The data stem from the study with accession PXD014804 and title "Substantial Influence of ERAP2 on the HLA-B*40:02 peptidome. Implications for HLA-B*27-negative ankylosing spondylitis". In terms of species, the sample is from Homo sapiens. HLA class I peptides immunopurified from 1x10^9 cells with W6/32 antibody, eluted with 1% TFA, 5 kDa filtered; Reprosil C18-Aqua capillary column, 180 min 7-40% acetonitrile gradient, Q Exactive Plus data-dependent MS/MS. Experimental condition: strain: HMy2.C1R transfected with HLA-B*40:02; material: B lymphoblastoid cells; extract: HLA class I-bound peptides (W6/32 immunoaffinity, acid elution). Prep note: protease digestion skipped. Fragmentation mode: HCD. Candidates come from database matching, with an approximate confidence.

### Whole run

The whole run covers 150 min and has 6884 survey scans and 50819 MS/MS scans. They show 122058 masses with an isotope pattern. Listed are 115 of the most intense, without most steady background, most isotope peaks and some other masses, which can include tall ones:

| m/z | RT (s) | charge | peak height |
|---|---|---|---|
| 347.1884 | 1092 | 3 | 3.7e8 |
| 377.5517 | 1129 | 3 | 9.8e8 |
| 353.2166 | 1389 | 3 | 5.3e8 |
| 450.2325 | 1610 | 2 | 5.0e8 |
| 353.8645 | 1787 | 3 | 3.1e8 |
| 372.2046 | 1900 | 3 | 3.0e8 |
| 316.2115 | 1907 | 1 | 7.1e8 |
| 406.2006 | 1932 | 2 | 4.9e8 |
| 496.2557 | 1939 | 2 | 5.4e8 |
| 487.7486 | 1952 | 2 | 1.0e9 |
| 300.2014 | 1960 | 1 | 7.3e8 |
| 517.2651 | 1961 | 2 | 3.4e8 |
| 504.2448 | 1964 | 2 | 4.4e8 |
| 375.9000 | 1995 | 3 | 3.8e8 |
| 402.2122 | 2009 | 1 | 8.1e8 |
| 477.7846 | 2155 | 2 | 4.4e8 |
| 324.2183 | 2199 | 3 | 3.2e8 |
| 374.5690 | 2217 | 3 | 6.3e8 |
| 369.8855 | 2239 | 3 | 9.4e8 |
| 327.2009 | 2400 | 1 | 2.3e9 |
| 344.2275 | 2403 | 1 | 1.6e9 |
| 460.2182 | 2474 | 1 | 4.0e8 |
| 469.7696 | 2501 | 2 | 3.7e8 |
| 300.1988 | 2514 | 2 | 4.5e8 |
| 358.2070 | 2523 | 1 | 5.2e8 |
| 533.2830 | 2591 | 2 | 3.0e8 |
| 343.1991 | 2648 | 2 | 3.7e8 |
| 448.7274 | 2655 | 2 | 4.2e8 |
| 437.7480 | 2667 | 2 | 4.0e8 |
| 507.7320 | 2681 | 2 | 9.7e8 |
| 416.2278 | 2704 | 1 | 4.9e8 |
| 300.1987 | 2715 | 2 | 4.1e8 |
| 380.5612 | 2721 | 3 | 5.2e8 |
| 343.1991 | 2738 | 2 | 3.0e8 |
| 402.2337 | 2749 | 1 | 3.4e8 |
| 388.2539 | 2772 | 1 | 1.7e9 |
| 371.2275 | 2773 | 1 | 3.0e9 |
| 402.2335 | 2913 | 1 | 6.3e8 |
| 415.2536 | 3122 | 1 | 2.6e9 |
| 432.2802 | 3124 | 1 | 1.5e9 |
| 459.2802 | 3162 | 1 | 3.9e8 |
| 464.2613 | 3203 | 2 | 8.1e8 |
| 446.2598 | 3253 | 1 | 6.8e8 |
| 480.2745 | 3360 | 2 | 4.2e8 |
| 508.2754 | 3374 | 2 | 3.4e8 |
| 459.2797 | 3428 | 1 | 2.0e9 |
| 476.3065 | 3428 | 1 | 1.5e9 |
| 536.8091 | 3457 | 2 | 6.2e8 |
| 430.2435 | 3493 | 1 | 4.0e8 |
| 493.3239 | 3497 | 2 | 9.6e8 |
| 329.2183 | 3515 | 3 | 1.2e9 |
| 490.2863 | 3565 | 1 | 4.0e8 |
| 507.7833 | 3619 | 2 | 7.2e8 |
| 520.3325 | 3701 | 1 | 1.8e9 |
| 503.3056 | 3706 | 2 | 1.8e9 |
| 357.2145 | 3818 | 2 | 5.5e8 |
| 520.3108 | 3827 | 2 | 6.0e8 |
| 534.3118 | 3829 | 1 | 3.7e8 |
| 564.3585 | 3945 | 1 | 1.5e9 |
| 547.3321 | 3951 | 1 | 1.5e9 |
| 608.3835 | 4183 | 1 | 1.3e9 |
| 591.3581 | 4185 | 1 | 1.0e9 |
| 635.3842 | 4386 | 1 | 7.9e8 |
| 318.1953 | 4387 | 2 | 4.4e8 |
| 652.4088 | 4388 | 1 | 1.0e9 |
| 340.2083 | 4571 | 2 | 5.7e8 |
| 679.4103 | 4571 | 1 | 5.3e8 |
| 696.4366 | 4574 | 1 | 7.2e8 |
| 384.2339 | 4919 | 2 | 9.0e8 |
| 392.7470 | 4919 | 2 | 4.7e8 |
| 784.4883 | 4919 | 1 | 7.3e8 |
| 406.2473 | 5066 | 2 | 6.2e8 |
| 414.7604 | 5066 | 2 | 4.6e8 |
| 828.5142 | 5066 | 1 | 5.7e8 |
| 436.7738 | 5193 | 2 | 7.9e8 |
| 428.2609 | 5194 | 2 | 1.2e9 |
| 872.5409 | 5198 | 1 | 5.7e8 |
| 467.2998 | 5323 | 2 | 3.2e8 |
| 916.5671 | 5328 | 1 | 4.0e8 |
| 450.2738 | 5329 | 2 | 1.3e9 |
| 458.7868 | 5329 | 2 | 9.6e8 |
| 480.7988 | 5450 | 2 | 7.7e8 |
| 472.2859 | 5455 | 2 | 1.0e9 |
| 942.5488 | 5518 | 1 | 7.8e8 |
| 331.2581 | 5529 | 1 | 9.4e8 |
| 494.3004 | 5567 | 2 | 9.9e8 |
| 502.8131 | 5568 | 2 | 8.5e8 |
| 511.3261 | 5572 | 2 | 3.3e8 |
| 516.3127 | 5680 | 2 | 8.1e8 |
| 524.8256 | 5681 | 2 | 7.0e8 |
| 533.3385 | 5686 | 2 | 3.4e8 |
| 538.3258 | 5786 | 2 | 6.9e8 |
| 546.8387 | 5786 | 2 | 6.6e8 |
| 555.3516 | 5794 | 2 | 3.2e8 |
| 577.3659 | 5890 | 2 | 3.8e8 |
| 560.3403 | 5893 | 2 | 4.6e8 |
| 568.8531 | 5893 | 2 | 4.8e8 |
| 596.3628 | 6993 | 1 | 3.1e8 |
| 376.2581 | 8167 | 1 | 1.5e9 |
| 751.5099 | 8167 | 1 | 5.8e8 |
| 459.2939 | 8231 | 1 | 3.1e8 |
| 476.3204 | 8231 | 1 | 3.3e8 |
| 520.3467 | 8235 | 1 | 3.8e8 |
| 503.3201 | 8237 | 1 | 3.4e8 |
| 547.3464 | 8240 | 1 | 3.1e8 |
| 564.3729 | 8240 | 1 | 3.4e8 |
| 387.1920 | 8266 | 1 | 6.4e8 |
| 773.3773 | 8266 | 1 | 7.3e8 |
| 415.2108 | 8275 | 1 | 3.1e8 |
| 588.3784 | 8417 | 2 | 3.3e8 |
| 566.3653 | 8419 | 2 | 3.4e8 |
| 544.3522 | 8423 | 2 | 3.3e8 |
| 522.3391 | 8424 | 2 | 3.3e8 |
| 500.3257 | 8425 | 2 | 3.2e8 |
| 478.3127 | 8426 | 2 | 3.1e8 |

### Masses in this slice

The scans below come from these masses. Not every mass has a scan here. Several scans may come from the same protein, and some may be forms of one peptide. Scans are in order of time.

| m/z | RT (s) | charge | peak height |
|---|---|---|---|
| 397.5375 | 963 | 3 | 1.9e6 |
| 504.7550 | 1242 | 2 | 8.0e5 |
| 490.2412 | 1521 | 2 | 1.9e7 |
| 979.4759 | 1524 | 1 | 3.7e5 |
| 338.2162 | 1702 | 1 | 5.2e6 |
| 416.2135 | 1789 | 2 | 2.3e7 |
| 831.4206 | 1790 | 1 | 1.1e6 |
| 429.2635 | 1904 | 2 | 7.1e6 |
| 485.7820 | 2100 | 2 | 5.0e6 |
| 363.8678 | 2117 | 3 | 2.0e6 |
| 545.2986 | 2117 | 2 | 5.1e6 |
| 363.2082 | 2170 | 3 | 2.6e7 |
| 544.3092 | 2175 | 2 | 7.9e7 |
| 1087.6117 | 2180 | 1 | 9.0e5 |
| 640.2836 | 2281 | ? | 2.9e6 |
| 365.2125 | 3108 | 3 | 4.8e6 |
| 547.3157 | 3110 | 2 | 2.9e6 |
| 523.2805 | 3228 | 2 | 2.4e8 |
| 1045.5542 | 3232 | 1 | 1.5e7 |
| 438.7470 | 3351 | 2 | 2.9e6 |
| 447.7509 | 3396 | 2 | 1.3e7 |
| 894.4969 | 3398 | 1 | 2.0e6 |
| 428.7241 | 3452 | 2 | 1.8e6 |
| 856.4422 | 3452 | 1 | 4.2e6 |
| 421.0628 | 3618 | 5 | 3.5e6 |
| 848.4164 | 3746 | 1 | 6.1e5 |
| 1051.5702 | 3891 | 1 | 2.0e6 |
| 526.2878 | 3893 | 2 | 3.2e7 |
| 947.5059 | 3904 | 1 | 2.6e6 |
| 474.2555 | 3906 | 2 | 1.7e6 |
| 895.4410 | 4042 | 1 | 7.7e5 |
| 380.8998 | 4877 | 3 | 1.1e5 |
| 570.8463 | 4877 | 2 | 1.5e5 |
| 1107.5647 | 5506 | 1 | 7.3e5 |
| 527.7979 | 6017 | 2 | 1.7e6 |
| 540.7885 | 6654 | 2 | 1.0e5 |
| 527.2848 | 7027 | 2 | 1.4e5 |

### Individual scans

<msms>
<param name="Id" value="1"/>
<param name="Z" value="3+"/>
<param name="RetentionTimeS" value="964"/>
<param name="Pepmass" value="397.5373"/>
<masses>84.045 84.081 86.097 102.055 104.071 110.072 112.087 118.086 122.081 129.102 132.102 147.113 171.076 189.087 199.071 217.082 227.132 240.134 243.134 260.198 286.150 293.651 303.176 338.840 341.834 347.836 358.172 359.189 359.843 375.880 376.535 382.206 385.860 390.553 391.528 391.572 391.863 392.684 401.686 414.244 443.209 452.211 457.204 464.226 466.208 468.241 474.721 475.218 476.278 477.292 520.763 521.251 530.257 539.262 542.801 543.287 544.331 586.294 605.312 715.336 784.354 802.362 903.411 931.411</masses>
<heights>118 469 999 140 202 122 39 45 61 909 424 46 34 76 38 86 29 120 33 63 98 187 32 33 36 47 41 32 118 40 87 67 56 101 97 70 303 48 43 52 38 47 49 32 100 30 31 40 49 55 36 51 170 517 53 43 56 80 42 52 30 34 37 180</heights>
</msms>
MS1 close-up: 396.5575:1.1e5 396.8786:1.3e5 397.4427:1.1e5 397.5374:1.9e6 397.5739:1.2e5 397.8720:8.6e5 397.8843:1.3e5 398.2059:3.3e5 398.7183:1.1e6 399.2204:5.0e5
Peak labels: L/I immonium (86.097), K-NH3 immonium (84.081), y1 (132.102), p-NH3³⁺ (391.863), b5²⁺ (293.651), b8 (931.411), b9²⁺ (530.257), E immonium (102.055), E-H2O immonium (84.045), b8²⁺ (466.208), b2 (286.150), int ES (217.082), b5 (586.294), int ES-CO (189.087), y2 (260.198), b6 (715.336), b3 (414.244), b9-H2O²⁺ (521.251), b8-H2O²⁺ (457.204), b7-H2O²⁺ (392.684), b7²⁺ (401.686), y5 (605.312), b6²⁺ (358.172), R-NH3 immonium (112.087), int ES-H2O (199.071), a8 (903.411), b7 (802.362), b7-H2O (784.354), b4-H2O²⁺ (227.132)
Top candidate: REKGDESEKL
Probability: 0.99
Alternative assignments: nothing close
Protein: Arf-GAP with coiled-coil, ANK repeat and PH domain-containing protein 2 (ACAP2, Q15057)

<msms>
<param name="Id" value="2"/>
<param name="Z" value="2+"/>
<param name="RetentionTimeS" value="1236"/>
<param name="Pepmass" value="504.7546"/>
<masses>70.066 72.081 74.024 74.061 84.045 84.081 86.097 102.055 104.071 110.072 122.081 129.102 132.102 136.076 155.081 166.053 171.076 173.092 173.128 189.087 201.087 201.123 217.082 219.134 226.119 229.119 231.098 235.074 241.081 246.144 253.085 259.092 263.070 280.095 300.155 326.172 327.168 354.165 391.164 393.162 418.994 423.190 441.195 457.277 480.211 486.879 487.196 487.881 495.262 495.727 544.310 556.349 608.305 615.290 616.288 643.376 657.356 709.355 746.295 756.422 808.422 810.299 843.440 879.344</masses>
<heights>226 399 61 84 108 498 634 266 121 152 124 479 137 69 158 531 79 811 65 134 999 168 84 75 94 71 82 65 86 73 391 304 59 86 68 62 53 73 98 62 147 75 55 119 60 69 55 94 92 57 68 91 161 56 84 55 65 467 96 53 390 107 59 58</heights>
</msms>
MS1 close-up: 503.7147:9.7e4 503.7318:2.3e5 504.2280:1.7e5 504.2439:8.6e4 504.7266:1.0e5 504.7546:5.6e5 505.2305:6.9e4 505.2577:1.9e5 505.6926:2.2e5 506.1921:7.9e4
Peak labels: b2 (201.087), a2 (173.092), y1 (166.053), K-NH3 immonium (84.081), y6 (709.355), V immonium (72.081), y2 (253.085), y7 (808.422), E immonium (102.055), int VT (201.123), y5 (608.305), y2-CH4SO (189.087), int VTKQ (457.277), E-H2O immonium (84.045), T immonium (74.061), int EV (229.119), y5-CH4SO (544.310), b3 (300.155), int VT-CO (173.128), b6 (657.356), y2-H2O (235.074), y4 (480.211), b7 (756.422)
Top candidate: AEVTKQVSM(ox)
Probability: 0.99
Alternative assignments: nothing close
Protein: Huntingtin-interacting protein 1 (HIP1, O00291)

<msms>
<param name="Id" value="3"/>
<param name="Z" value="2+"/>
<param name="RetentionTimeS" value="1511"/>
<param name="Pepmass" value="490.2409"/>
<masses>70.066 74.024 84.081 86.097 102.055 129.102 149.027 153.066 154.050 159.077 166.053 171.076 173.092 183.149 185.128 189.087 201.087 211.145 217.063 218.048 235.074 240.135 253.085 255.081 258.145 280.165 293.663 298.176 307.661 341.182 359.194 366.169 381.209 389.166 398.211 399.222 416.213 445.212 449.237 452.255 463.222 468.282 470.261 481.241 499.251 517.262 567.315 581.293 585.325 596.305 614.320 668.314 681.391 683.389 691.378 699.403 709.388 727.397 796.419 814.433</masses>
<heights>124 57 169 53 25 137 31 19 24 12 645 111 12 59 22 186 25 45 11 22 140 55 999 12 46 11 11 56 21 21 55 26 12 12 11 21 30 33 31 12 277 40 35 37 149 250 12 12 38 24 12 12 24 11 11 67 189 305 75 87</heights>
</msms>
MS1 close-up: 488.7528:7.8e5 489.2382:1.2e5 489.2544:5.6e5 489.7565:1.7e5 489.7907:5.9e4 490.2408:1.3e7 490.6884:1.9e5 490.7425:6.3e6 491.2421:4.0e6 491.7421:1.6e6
Peak labels: y2 (253.085), y1 (166.053), b7 (727.397), y4 (463.222), b5 (517.262), b7-H2O (709.388), y2-CH4SO (189.087), K-NH3 immonium (84.081), b5-H2O (499.251), y2-H2O (235.074), P immonium (70.066), b8 (814.433), b8-H2O (796.419), a7 (699.403), int PI-CO (183.149), int PIS (298.176), b3 (359.194), b2-H2O (240.135), L/I immonium (86.097), b2 (258.145), int PI (211.145), p-H2O²⁺ (481.241), y4-H2O (445.212), b4 (416.213), y3 (366.169), E immonium (102.055), b6-H2O (596.305), b6²⁺ (307.661), b3-H2O (341.182), y4-CH4SO (399.222), int ETGT (389.166), b6 (614.320), int TG (159.077), int PIS-H2O (280.165)
Top candidate: KETGTPISM(ox)
Probability: 0.99
Alternative assignments: nothing close
Protein: DNA polymerase alpha catalytic subunit (POLA1, P09884)

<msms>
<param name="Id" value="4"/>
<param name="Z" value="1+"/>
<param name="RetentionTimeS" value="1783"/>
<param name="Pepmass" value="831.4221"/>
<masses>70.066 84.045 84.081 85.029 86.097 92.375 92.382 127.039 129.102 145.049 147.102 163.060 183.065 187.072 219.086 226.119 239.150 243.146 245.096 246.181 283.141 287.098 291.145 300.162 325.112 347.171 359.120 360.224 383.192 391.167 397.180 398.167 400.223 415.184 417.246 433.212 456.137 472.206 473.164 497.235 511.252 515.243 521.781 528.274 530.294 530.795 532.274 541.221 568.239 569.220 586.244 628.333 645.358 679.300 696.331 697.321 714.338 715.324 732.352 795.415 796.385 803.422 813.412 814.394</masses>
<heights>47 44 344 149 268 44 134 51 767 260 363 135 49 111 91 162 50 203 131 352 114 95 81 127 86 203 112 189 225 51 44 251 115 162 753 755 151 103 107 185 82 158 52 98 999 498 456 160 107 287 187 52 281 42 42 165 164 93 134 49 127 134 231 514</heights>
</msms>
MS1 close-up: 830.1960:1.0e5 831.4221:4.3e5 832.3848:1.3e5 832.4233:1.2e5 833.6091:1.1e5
Peak labels: y4 (417.246), p-NH3 (814.394), y5 (532.274), y2 (246.181), K-NH3 immonium (84.081), b6-NH3 (569.220), y6 (645.358), L/I immonium (86.097), p-H2O (813.412), y3 (360.224), b6 (586.244), b7-NH3 (697.321), b7 (714.338), b4 (415.184), y5-NH3 (515.243), y4-NH3 (400.223), b2 (187.072), b6-H2O (568.239), b5 (472.206), int DGN (287.098), y6-NH3 (628.333), E-H2O immonium (84.045), b7-H2O (696.331)
Top candidate: GEIDGNKV
Probability: 0.99
Alternative assignments: nothing close
Protein: Nucleolin (NCL, P19338)

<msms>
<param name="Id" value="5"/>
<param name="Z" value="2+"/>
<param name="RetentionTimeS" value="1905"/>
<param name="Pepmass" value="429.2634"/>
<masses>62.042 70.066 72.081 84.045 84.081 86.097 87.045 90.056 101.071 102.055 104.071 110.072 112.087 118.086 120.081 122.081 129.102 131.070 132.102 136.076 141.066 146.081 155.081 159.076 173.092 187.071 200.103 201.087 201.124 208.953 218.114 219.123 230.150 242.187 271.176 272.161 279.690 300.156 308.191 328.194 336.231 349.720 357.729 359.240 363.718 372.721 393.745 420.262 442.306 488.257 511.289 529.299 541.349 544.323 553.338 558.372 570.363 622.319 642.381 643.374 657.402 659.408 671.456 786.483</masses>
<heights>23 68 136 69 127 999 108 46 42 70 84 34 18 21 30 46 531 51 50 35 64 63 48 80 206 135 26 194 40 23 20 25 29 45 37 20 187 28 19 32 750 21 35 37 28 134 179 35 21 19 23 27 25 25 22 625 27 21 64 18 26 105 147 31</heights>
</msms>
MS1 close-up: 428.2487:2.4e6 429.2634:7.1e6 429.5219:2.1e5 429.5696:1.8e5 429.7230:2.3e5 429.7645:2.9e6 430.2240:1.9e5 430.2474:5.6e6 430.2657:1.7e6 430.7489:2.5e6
Peak labels: L/I immonium (86.097), y6²⁺ (336.231), y5 (558.372), y5²⁺ (279.690), y7²⁺ (393.745), y6 (671.456), b2 (187.071), K-NH3 immonium (84.081), a2 (159.076), y1 (132.102), int IK (242.187), y5-NH3²⁺ (271.176), y3 (359.240), p-H2O²⁺ (420.262), b6²⁺ (328.194), y7 (786.483), b3 (300.156), b7²⁺ (363.718), y5-NH3 (541.349), a3 (272.161), R-NH3 immonium (112.087)
Top candidate: ADIKARAL
Probability: 0.98
Alternative assignments: nothing close
Protein: Polycomb group protein ASXL1 (ASXL1, Q8IXJ9)

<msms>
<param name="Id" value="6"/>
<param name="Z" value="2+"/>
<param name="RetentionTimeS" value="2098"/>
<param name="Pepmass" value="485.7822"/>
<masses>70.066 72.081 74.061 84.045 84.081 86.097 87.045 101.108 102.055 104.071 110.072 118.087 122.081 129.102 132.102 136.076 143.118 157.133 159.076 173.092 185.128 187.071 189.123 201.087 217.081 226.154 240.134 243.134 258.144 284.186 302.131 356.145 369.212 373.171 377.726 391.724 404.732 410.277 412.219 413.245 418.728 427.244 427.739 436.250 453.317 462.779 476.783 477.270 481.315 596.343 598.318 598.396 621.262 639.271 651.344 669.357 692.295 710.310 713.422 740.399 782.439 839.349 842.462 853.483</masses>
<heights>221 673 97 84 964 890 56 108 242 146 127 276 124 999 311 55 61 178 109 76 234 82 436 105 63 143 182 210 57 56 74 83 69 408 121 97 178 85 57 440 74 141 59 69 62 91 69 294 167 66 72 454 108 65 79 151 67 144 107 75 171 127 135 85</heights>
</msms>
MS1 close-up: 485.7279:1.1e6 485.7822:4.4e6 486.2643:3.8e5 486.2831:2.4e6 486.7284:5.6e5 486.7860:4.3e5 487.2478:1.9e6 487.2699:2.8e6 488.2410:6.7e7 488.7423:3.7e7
Peak labels: K-NH3 immonium (84.081), L/I immonium (86.097), V immonium (72.081), y6 (598.396), y2 (189.123), b3 (373.171), p-NH3²⁺ (477.270), y1 (118.087), E immonium (102.055), int AL (185.128), P immonium (70.066), b2-H2O (240.134), int AL-CO (157.133), b7 (782.439), int PKALA (481.315), b6 (669.357), int PK (226.154), b8²⁺ (427.244), y8 (842.462), a1 (101.108), y7 (713.422), b7²⁺ (391.724), int PKAL (410.277), b8 (853.483), E-H2O immonium (84.045), b3-NH3 (356.145), b6-H2O (651.344), b8-NH3²⁺ (418.728), b5 (598.318), p-H2O²⁺ (476.783), b2 (258.144), int DPKA (412.219)
Top candidate: KEDPKALAV
Probability: 0.99
Alternative assignments: nothing close
Protein: DNA fragmentation factor subunit alpha (DFFA, O00273)

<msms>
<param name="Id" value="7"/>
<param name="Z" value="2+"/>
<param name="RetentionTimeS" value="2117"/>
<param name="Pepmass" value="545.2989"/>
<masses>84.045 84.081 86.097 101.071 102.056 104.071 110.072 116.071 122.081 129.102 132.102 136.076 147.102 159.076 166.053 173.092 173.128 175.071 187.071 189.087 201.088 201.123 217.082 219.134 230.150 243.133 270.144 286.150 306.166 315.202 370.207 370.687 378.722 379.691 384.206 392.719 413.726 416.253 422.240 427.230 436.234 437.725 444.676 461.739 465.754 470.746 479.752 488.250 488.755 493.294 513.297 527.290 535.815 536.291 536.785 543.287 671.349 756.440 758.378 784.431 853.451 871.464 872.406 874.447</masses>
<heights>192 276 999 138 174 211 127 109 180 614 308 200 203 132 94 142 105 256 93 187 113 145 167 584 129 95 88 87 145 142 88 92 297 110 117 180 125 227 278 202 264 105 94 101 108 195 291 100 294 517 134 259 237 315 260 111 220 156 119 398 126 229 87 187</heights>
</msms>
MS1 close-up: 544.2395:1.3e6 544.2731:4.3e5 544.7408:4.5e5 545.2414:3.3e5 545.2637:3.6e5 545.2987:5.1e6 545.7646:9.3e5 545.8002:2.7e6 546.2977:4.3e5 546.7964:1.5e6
Peak labels: L/I immonium (86.097), y2 (219.134), b6 (784.431), p-H2O²⁺ (536.291), y1 (132.102), b8²⁺ (479.752), K-NH3 immonium (84.081), b7²⁺ (436.234), p-NH3²⁺ (536.785), b7 (871.464), b5 (671.349), b7-H2O²⁺ (427.230), b8-H2O²⁺ (470.746), E-H2O immonium (84.045), b6²⁺ (392.719), E immonium (102.056), a6 (756.440), y2-H2O (201.123), y3 (306.166), Q immonium (101.071), b7-H2O (853.451), b6-NH3²⁺ (384.206), b4 (543.287), b2 (286.150)
Top candidate: REKEQLSSL
Probability: 0.99
Alternative assignments: nothing close
Protein: Transcription initiation factor TFIID subunit 7 (TAF7, Q15545)

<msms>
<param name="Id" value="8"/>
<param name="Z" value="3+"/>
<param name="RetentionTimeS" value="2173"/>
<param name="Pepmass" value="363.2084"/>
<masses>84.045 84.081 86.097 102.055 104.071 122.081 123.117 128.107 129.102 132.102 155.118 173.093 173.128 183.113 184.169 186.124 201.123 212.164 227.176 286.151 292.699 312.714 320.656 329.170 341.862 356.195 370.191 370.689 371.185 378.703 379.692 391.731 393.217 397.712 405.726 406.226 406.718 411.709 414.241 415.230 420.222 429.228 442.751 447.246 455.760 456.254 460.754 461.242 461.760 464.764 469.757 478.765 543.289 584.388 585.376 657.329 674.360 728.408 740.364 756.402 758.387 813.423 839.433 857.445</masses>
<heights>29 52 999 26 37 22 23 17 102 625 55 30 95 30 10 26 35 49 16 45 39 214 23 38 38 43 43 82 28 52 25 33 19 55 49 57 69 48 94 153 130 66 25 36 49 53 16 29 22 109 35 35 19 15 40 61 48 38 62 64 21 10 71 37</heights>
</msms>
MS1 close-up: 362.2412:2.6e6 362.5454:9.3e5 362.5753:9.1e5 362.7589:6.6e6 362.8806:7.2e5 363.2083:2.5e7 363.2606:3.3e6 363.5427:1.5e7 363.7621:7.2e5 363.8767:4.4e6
Peak labels: L/I immonium (86.097), y1 (132.102), b7-H2O²⁺ (420.222), int VT-CO (173.128), b3 (414.241), b7-H2O (839.433), b7²⁺ (429.228), b6 (756.402), b5 (657.329), b6²⁺ (378.703), K-NH3 immonium (84.081), b2 (286.151), b6-NH3²⁺ (370.191), a6 (728.408), b5²⁺ (329.170), b7 (857.445), int VT (201.123), b8²⁺ (478.765), b8-H2O²⁺ (469.757), int VT-H2O (183.113), E-H2O immonium (84.045), E immonium (102.055), b5-NH3²⁺ (320.656), b4 (543.289)
Top candidate: REKENVTVL
Probability: 0.99
Alternative assignments: nothing close
Protein: Condensin-2 complex subunit G2 (NCAPG2, Q86XI2)

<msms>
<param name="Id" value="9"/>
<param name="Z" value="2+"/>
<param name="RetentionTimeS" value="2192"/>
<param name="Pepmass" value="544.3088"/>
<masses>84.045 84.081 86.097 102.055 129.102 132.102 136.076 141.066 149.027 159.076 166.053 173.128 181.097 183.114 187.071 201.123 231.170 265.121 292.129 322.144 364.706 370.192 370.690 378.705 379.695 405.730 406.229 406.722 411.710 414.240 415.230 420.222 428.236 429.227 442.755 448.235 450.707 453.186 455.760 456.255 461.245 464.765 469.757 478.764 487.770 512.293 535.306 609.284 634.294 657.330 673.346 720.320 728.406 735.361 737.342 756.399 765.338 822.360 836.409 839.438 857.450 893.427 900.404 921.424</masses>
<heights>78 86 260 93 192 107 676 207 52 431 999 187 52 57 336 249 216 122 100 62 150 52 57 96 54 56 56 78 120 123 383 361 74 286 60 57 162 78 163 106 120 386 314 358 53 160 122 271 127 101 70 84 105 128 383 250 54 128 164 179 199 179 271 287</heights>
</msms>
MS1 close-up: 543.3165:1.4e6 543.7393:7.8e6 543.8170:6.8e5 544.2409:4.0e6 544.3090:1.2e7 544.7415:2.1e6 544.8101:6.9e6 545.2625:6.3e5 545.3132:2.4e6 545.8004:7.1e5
The same neutral mass as scan 8, in a different charge state and at about the same time. Shared peaks include that scan's b3, b5, b6, b6²⁺, b7, b7²⁺, b8²⁺ and y1.
Peak labels: b7-H2O²⁺ (420.222), b8²⁺ (478.764), b8-H2O²⁺ (469.757), b7²⁺ (429.227), L/I immonium (86.097), b6 (756.399), y2 (231.170), b7 (857.450), b7-H2O (839.438), b3 (414.240), p-H2O²⁺ (535.306), y1 (132.102), a6 (728.406), b5 (657.330), b6²⁺ (378.705), E immonium (102.055), K-NH3 immonium (84.081), E-H2O immonium (84.045), b6-NH3²⁺ (370.192)
Top candidate: REKENVTVL
Probability: 0.99
Alternative assignments: nothing close
Protein: Condensin-2 complex subunit G2 (NCAPG2, Q86XI2)
Further peaks fit a co-eluting peptide: GEYQRMGVM(ox) (2+), giving y1 (166.053), b2 (187.071), y2 (265.121), y3 (322.144), y4 (453.186), y5 (609.284), b5 (634.294), y6 (737.342), b6 (765.338), b7 (822.360), y7 (900.404), b8 (921.424)

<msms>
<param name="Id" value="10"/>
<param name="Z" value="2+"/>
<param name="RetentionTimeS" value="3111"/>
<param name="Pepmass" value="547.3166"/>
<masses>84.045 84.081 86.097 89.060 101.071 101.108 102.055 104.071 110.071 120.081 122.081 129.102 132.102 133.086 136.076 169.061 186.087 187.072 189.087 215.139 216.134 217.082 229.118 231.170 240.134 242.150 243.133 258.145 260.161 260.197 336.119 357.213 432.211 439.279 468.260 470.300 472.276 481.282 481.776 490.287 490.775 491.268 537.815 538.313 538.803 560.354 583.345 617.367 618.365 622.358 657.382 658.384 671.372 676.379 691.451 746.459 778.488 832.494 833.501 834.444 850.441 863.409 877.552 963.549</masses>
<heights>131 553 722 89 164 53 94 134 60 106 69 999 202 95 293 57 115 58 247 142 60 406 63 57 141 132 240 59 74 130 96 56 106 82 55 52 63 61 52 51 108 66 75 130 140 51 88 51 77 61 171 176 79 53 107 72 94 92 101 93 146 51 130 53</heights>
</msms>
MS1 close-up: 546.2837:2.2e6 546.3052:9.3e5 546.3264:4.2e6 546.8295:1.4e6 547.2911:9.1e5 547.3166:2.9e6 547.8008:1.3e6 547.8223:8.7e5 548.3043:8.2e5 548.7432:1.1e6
Peak labels: L/I immonium (86.097), K-NH3 immonium (84.081), b2 (217.082), Y immonium (136.076), a2 (189.087), y1 (132.102), p-NH3²⁺ (538.803), E-H2O immonium (84.045), p-H2O²⁺ (538.313), y7 (877.552), y2 (260.197), E immonium (102.055), y6 (778.488), b7 (834.444), y7²⁺ (439.279), b6 (671.372), y4-NH3²⁺ (260.161), K immonium (101.108)
Top candidate: SEVNKLYKL
Probability: 0.99
Alternative assignments: nothing close
Protein: DNA polymerase alpha catalytic subunit (POLA1, P09884)

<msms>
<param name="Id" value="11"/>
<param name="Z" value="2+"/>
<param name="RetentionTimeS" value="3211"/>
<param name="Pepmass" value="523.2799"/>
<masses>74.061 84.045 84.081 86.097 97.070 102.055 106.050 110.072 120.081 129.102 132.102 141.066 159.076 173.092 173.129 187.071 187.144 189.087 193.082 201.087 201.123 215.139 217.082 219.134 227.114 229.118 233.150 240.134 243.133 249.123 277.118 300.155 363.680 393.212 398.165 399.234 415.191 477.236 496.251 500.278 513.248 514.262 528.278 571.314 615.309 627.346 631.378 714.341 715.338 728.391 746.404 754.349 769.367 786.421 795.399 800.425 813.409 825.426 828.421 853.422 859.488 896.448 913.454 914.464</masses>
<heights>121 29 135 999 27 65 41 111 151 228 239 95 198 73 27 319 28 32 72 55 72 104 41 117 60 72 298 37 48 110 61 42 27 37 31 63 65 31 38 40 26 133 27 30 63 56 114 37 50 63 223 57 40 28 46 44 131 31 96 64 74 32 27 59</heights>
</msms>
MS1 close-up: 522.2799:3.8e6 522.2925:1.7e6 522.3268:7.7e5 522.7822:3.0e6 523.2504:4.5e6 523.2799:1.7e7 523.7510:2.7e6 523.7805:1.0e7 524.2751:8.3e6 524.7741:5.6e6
Relative to scan 4, the neutral mass is about 214.13 Da heavier. Shared peaks include scan 4's b2 and b7. Shifted by that mass: that scan's y4 to 631.378 (y6 here), y5 to 746.404 (y7 here), y6 to 859.488 (y8 here).
Peak labels: L/I immonium (86.097), b2 (187.071), y2 (233.150), y1 (132.102), y7 (746.404), a2 (159.076), K-NH3 immonium (84.081), b8 (813.409), T immonium (74.061), y6 (631.378), y2-H2O (215.139), y8 (859.488), int VT (201.123), int ID (229.118), int DGNK (415.191), E immonium (102.055), y7-H2O (728.391), int GNKV (399.234), b9 (914.464), int EI (243.133), b8-H2O (795.399), b3 (300.155), b7 (714.341), b9-H2O (896.448), E-H2O immonium (84.045), int VT-CO (173.129)
Top candidate: GEIDGNKVTL
Probability: 0.99
Alternative assignments: nothing close
Protein: Nucleolin (NCL, P19338)

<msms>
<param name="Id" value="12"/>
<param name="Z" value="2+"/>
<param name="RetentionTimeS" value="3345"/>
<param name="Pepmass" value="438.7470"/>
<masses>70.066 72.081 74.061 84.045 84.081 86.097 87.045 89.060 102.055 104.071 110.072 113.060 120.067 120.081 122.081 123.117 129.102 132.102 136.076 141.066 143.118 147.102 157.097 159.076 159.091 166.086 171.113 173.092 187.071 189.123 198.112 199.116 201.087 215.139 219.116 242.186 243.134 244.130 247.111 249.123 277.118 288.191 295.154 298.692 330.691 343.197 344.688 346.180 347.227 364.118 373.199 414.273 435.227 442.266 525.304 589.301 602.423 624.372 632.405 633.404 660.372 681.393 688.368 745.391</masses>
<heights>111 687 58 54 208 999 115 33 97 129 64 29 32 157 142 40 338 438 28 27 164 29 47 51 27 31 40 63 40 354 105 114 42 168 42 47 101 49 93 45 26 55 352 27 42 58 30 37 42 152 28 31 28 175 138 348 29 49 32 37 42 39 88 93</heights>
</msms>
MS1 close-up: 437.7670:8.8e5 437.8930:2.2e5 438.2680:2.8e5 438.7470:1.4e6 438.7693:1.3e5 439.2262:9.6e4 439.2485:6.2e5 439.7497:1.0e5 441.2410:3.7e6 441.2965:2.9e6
Peak labels: L/I immonium (86.097), V immonium (72.081), y1 (132.102), y2 (189.123), b5²⁺ (295.154), b5 (589.301), int VG-CO (129.102), K-NH3 immonium (84.081), b4 (442.266), b5-CH4SO (525.304), b7 (745.391), int VM(ox) (247.111), b6 (688.368), b3 (343.197), y3 (288.191), b6-CH4SO (624.372), b2 (244.130), int VG (157.097), int VM(ox)-CO (219.116), a6 (660.372), y2-H2O (171.113), b7-CH4SO (681.393), int VVM(ox) (346.180), a4 (414.273), b6²⁺ (344.688), b7²⁺ (373.199), y4 (435.227)
Top candidate: KDVVM(ox)VGL
Probability: 0.99
Alternative assignments: nothing close
Protein: Condensin-2 complex subunit G2 (NCAPG2, Q86XI2)

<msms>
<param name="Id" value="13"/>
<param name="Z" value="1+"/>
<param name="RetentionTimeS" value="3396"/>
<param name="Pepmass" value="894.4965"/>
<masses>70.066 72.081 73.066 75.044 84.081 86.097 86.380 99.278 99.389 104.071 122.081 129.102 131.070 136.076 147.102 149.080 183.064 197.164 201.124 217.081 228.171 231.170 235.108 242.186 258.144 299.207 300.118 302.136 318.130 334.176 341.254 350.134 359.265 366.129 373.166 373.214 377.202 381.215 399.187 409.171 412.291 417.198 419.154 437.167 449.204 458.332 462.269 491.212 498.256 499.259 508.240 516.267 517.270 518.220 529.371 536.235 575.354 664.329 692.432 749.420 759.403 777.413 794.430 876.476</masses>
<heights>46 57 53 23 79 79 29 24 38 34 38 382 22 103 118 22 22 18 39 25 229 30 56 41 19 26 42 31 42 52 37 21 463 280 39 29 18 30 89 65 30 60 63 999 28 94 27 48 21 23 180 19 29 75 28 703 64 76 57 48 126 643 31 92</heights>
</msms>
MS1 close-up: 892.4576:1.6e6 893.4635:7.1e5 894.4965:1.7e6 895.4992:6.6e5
Peak labels: b4 (437.167), b5 (536.235), b7 (777.413), y3 (359.265), b3 (366.129), int VK (228.171), a5 (508.240), b7-H2O (759.403), Y immonium (136.076), y4 (458.332), p-H2O (876.476), K-NH3 immonium (84.081), L/I immonium (86.097), b6 (664.329), b5-H2O (518.220), a4 (409.171), b4-H2O (419.154), y6 (692.432), V immonium (72.081), int YA (235.108), int YAV (334.176), a7 (749.420), int KI (242.186), y3-H2O (341.254), int AVKI (412.291), y2 (231.170), int DYAV (449.204), y5 (529.371), int YAVK (462.269), int AVK (299.207), int DYA (350.134)
Top candidate: SDYAVKIV
Probability: 0.99
Alternative assignments: nothing close
Protein: Protein arginine N-methyltransferase 1 (PRMT1, Q99873)

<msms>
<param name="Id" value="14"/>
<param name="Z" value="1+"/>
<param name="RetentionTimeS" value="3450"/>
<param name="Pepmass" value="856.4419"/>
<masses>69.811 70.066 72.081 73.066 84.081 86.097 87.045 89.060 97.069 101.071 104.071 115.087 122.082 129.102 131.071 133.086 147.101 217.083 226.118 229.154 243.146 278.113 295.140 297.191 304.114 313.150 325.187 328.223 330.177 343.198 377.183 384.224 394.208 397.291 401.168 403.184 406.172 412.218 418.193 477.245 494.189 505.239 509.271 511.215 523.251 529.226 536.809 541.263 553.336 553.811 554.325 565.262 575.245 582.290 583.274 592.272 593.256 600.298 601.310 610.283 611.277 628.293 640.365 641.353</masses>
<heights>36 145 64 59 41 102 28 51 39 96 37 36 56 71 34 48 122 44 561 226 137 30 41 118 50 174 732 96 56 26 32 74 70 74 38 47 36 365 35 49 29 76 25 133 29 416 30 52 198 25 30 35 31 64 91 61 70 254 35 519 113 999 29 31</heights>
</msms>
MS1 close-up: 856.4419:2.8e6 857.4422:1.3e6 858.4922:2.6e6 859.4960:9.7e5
Peak labels: b6 (628.293), int PQV (325.187), int PQ (226.118), b6-H2O (610.283), b5 (529.226), int SPQV (412.218), a6 (600.298), y2 (229.154), y5 (553.336), int SPQ (313.150), P immonium (70.066), b5-H2O (511.215), L/I immonium (86.097), y3 (328.223), Q immonium (101.071), V immonium (72.081), b3 (304.114), b2 (217.083), int SPQ-H2O (295.140), b4 (401.168), y6 (640.365)
Top candidate: SESPQVPL
Probability: 0.99
Alternative assignments: nothing close
Protein: Polycomb group protein ASXL1 (ASXL1, Q8IXJ9)

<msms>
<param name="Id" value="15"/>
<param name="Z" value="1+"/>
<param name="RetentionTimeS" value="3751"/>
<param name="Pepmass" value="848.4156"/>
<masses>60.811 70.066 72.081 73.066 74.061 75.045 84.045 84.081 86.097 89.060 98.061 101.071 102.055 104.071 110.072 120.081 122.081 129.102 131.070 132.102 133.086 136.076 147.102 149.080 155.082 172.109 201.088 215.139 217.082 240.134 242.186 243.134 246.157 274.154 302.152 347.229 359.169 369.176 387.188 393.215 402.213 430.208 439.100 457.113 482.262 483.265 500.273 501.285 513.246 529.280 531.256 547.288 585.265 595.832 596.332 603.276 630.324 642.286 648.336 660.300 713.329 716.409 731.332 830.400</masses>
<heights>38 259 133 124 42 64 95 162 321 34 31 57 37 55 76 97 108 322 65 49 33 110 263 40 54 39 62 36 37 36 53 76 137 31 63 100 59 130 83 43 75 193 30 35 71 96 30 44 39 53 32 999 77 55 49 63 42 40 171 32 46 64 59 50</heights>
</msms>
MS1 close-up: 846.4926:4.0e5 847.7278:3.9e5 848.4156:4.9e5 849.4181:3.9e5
Peak labels: y6 (547.288), P immonium (70.066), int PGFGA (430.208), y7 (648.336), V immonium (72.081), F immonium (120.081), E-H2O immonium (84.045), b6-H2O (585.265), int PGF (302.152), b6 (603.276), b2 (201.088), b8 (731.332), int PGFG (359.169), p-H2O (830.400), b8-H2O (713.329), y4 (393.215), T immonium (74.061), y7-H2O (630.324), b7-H2O (642.286), E immonium (102.055), b7 (660.300)
Top candidate: AETPGFGAV
Probability: 0.99
Alternative assignments: nothing close
Protein: Zinc finger protein 589 (ZNF589, Q86UQ0)

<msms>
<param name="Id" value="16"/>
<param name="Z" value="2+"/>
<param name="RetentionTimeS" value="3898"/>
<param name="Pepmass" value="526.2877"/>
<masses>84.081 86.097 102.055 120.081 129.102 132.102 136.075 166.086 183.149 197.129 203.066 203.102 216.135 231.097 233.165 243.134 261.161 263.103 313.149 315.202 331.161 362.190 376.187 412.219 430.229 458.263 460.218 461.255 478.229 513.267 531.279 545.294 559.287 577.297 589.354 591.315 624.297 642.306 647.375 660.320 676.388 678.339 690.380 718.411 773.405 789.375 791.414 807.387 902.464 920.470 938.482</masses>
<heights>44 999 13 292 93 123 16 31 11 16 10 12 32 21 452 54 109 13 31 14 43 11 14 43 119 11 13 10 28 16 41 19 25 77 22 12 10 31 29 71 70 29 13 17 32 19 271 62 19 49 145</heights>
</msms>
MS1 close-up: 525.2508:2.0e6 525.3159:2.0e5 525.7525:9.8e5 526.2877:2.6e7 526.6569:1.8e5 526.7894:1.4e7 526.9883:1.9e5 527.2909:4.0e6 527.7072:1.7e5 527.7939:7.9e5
Peak labels: L/I immonium (86.097), a2 (233.165), F immonium (120.081), y8 (938.482), y1 (132.102), int DSKV (430.229), b2 (261.161), y6 (676.388), y2-H2O (243.134), b8 (920.470), K-NH3 immonium (84.081), int DSK (331.161), int SK (216.135), int DSK-H2O (313.149), int FDSK (478.229), y5 (589.354), int TE (231.097), b8-H2O (902.464), int SKV (315.202), b3 (376.187), int FD (263.103), E immonium (102.055), b6 (690.380), int TE-CO (203.102), b5 (591.315), y3 (362.190), int KVTE (458.263), int DS (203.066), y4 (461.255)
Top candidate: IFDSKVTEI
Probability: 0.99
Alternative assignments: nothing close
Protein: Protein ECT2 (ECT2, Q9H8V3)

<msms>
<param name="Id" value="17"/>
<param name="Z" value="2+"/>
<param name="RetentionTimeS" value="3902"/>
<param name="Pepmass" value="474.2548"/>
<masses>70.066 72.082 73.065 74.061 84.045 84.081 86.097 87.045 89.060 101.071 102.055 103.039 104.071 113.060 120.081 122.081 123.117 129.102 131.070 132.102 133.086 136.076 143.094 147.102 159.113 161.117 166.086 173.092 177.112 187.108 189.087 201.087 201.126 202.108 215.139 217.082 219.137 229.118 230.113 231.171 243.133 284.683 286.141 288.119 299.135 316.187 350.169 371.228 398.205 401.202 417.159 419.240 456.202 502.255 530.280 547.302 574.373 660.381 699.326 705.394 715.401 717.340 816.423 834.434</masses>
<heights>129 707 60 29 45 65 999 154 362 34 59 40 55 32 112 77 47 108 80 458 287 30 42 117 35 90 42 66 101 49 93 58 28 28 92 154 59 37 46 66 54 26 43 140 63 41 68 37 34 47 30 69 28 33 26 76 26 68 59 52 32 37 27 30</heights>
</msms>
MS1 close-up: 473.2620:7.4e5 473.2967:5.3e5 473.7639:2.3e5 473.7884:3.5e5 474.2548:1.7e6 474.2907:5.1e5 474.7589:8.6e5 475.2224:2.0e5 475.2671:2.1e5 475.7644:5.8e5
Peak labels: L/I immonium (86.097), V immonium (72.082), y1 (132.102), b2 (217.082), b3 (288.119), a2 (189.087), int IT (215.139), y5 (547.302), int EA-CO (173.092), y2 (231.171), E immonium (102.055), b7-H2O (699.326), int EA (201.087), int SV (187.108), b4 (401.202), int TQ (230.113), E-H2O immonium (84.045), b7 (717.340), int SV-CO (159.113), Q immonium (101.071), b5 (502.255), T immonium (74.061), y5-NH3 (530.280)
Top candidate: SEAITQSVL
Probability: 0.99
Alternative assignments: nothing close
Protein: Nucleolar pre-ribosomal-associated protein 1 (URB1, O60287)

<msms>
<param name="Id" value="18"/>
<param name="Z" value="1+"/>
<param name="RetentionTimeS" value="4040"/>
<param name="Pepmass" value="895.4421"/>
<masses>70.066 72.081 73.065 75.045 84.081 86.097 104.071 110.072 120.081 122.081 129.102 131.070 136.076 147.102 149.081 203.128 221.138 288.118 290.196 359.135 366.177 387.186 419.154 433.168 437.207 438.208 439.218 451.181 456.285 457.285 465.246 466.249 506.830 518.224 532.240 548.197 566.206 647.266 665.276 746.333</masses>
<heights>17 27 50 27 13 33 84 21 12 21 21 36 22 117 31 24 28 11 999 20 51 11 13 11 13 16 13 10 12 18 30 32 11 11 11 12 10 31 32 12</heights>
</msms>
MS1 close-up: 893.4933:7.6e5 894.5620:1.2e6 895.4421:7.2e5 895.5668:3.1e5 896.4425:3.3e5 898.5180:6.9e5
Peak labels: L/I immonium (86.097), b6 (665.276), b6-H2O (647.266), V immonium (72.081), Y immonium (136.076), b7-H2O (746.333), b5-H2O (548.197), b3 (288.118), b4-H2O (433.168), b5 (566.206), b4 (451.181)
Top candidate: TEGYDVVL
Probability: 0.90
Alternative assignments: nothing close
Protein: Pleckstrin homology domain-containing family G member 1 (PLEKHG1, Q9ULL1)

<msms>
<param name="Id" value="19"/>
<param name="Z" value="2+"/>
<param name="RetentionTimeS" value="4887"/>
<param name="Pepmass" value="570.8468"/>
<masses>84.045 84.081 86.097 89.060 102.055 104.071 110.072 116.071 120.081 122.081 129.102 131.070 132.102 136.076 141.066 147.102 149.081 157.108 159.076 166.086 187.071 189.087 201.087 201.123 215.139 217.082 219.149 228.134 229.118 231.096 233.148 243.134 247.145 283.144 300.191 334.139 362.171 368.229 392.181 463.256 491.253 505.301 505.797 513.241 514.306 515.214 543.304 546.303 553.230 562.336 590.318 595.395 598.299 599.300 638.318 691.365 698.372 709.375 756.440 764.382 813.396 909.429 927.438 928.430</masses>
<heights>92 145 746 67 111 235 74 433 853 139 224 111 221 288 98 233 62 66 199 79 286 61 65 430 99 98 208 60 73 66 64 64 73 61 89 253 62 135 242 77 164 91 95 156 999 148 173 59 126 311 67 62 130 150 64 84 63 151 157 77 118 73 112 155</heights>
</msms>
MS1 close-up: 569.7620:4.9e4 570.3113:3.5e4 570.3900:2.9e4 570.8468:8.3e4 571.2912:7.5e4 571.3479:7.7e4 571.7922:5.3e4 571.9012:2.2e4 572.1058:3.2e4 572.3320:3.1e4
Peak labels: F immonium (120.081), L/I immonium (86.097), p-NH3²⁺ (562.336), y1 (132.102), b6 (756.440), y3-NH3 (368.229), E immonium (102.055), E-H2O immonium (84.045), b8²⁺ (505.301), y5 (595.395), b4 (546.303)
Top candidate: REFIPLPRL
Probability: 0.90
Alternative assignments: nothing close
Protein: Nucleolar pre-ribosomal-associated protein 1 (URB1, O60287)

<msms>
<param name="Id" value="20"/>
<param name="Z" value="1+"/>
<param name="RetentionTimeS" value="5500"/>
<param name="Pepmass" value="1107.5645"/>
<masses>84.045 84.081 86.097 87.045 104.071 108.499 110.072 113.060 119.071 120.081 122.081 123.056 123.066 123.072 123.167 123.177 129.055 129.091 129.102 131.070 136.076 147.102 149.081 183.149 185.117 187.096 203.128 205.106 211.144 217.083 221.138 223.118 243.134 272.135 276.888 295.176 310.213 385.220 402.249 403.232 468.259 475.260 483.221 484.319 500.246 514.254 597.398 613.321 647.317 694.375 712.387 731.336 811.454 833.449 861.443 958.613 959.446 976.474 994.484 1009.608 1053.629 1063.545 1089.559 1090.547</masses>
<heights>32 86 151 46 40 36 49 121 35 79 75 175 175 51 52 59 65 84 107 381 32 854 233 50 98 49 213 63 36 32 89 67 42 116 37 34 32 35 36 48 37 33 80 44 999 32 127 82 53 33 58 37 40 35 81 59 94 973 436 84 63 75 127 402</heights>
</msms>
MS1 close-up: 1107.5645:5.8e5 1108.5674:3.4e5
Peak labels: b4 (500.246), b8 (976.474), p-NH3 (1090.547), L/I immonium (86.097), p-H2O (1089.559), b2 (272.135), b8-NH3 (959.446), b7 (861.443), b4-NH3 (483.221), F immonium (120.081), b5 (647.317), b6-NH3 (731.336), a7 (833.449), b3 (385.220)
Top candidate: RDLDFTIDL
Probability: 0.98
Alternative assignments: nothing close
Protein: Protein arginine N-methyltransferase 1 (PRMT1, Q99873)

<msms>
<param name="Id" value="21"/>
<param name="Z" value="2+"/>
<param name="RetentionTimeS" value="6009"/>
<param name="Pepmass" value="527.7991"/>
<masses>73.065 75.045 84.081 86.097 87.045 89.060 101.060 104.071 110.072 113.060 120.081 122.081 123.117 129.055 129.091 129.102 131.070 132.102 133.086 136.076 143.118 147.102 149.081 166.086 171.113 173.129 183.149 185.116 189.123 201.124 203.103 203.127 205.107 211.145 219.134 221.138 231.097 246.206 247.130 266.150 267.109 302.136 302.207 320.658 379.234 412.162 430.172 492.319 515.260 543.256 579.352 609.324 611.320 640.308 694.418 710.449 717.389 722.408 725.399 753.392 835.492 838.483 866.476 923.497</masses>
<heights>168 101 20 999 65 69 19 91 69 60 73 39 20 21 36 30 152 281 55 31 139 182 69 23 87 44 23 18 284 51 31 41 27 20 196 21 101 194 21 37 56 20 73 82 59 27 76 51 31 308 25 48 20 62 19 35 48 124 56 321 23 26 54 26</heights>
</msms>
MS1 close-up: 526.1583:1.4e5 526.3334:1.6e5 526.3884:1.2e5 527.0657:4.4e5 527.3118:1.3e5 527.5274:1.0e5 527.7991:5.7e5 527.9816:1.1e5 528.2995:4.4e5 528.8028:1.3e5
Peak labels: L/I immonium (86.097), b6 (753.392), b4 (543.256), y2 (189.123), y1 (132.102), y2-H2O (171.113), b5²⁺ (320.658), b3 (430.172), y3 (302.207), H immonium (110.072), b5 (640.308), a6 (725.399), b2 (267.109), b7 (866.476), Y immonium (136.076), a4 (515.260), b3-H2O (412.162), a7 (838.483), b8 (923.497), int LP-CO (183.149), int LP (211.145)
Top candidate: HEYLPILGL
Probability: 0.99
Alternative assignments: nothing close
Protein: Aspartate aminotransferase, cytoplasmic (GOT1, P17174)
Further peaks fit a co-eluting peptide: TEIPPALISL (2+), giving y2 (219.134), b2 (231.097), b6 (609.324), y7 (710.449), b7 (722.408), b8 (835.492)

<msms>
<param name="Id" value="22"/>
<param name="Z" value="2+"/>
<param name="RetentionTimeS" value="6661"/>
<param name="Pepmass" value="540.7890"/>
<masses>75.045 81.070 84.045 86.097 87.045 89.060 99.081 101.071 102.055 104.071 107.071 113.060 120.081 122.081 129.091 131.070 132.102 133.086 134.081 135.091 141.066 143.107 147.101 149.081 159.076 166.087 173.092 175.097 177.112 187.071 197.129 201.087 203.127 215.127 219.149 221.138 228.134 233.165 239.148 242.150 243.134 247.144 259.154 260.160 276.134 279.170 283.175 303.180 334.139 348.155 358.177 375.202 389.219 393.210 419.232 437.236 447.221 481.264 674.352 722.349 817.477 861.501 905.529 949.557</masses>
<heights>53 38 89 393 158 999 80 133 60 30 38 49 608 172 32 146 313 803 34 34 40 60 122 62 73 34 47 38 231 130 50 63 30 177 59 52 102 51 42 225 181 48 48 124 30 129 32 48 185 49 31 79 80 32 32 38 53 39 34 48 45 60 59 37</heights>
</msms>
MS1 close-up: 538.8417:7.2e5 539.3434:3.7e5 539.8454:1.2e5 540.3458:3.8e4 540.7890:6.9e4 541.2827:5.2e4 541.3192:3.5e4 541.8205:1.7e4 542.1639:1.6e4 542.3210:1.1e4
Peak labels: F immonium (120.081), L/I immonium (86.097), y1 (132.102), y2-H2O (242.150), b3 (334.139), y2-NH3 (243.134), Q immonium (101.071), b2 (187.071), y2 (260.160), E-H2O immonium (84.045), int FLQ (389.219), int QFV (375.202), a2 (159.076), E immonium (102.055), b4 (447.221), b6 (722.349)
Top candidate: GEFLQFVQL
Probability: 0.99
Alternative assignments: nothing close
Protein: Condensin-2 complex subunit G2 (NCAPG2, Q86XI2)

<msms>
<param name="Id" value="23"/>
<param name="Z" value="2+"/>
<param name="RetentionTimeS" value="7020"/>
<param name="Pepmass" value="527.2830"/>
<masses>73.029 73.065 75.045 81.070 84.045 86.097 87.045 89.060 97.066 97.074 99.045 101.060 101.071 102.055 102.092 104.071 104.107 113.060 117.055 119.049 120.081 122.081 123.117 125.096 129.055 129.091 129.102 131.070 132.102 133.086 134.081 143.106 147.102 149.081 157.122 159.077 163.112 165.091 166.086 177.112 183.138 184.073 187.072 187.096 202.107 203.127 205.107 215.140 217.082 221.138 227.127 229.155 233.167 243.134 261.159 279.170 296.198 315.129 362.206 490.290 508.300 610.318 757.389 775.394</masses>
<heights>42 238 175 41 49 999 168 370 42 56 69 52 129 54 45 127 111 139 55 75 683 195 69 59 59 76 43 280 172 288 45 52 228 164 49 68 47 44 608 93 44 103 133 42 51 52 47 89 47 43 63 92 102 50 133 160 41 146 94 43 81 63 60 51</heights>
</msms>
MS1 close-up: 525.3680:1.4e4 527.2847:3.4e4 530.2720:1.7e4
Peak labels: L/I immonium (86.097), F immonium (120.081), y1 (166.086), y2 (279.170), b3 (315.129), b2 (187.072), y2-H2O (261.159), Q immonium (101.071), int TLF (362.206), a2 (159.077), b6-H2O (610.318), b7-H2O (757.389), E immonium (102.055), b7 (775.394), E-H2O immonium (84.045)
Top candidate: GEQVTLFLF
Probability: 0.95
Alternative assignments: nothing close
Protein: Protein ECT2 (ECT2, Q9H8V3)

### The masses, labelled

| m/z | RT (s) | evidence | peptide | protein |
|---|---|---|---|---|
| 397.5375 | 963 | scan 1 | REKGDESEKL | ACAP2 |
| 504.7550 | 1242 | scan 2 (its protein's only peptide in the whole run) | AEVTKQVSM(ox) | HIP1 (rests on one peptide) |
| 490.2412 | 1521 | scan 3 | KETGTPISM(ox) | POLA1 |
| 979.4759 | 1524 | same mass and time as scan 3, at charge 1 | KETGTPISM(ox) | POLA1 |
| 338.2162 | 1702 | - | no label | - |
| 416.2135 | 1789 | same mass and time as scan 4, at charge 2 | GEIDGNKV | NCL |
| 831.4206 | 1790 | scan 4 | GEIDGNKV | NCL |
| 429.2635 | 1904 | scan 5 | ADIKARAL | ASXL1 |
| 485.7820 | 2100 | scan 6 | KEDPKALAV | DFFA |
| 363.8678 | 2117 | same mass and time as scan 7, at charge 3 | REKEQLSSL | TAF7 |
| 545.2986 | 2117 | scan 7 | REKEQLSSL | TAF7 |
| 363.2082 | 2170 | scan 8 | REKENVTVL | NCAPG2 |
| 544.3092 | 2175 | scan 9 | REKENVTVL | NCAPG2 |
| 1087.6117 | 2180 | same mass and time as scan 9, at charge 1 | REKENVTVL | NCAPG2 |
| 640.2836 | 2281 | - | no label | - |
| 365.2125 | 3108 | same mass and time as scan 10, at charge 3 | SEVNKLYKL | POLA1 |
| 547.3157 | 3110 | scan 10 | SEVNKLYKL | POLA1 |
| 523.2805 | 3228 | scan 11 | GEIDGNKVTL | NCL |
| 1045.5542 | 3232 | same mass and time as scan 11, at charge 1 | GEIDGNKVTL | NCL |
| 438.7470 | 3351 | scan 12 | KDVVM(ox)VGL | NCAPG2 |
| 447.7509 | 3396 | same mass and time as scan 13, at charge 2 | SDYAVKIV | PRMT1 |
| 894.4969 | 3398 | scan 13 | SDYAVKIV | PRMT1 |
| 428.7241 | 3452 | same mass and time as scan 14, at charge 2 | SESPQVPL | ASXL1 |
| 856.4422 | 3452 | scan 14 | SESPQVPL | ASXL1 |
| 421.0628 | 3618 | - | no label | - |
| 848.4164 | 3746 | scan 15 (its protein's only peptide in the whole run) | AETPGFGAV | ZNF589 (rests on one peptide) |
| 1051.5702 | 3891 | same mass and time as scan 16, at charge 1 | IFDSKVTEI | ECT2 |
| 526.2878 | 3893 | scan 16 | IFDSKVTEI | ECT2 |
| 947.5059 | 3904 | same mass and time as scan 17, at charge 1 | SEAITQSVL | URB1 |
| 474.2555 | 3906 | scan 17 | SEAITQSVL | URB1 |
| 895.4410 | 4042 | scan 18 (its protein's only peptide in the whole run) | TEGYDVVL | PLEKHG1 (rests on one peptide) |
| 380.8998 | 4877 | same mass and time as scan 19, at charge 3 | REFIPLPRL | URB1 |
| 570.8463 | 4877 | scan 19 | REFIPLPRL | URB1 |
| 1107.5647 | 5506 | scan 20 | RDLDFTIDL | PRMT1 |
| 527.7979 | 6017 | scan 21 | HEYLPILGL | GOT1 |
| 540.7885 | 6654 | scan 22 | GEFLQFVQL | NCAPG2 |
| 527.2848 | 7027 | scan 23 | GEQVTLFLF | ECT2 |

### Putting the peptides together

- Scans 3 and 10: 2 peptides of DNA polymerase alpha catalytic subunit (POLA1, P09884). These scans cover residues 402-410 and 1027-1035 of its 1462 residues.
- Scans 4 and 11: 2 peptides of Nucleolin (NCL, P19338). These scans cover residues 633-642 of its 710 residues.
- Scans 5 and 14: 2 peptides of Polycomb group protein ASXL1 (ASXL1, Q8IXJ9). These scans cover residues 615-622 and 1131-1138 of its 1541 residues.
- Scans 8, 9, 12 and 22: 3 peptides of Condensin-2 complex subunit G2 (NCAPG2, Q86XI2). These scans cover residues 17-25, 599-607 and 889-896 of its 1143 residues.
- Scans 13 and 20: 2 peptides of Protein arginine N-methyltransferase 1 (PRMT1, Q99873). These scans cover residues 123-130 and 345-353 of its 371 residues.
- Scans 16 and 23: 2 peptides of Protein ECT2 (ECT2, Q9H8V3). These scans cover residues 21-29 and 689-697 of its 914 residues.
- Scans 17 and 19: 2 peptides of Nucleolar pre-ribosomal-associated protein 1 (URB1, O60287). These scans cover residues 414-422 and 1076-1084 of its 2271 residues.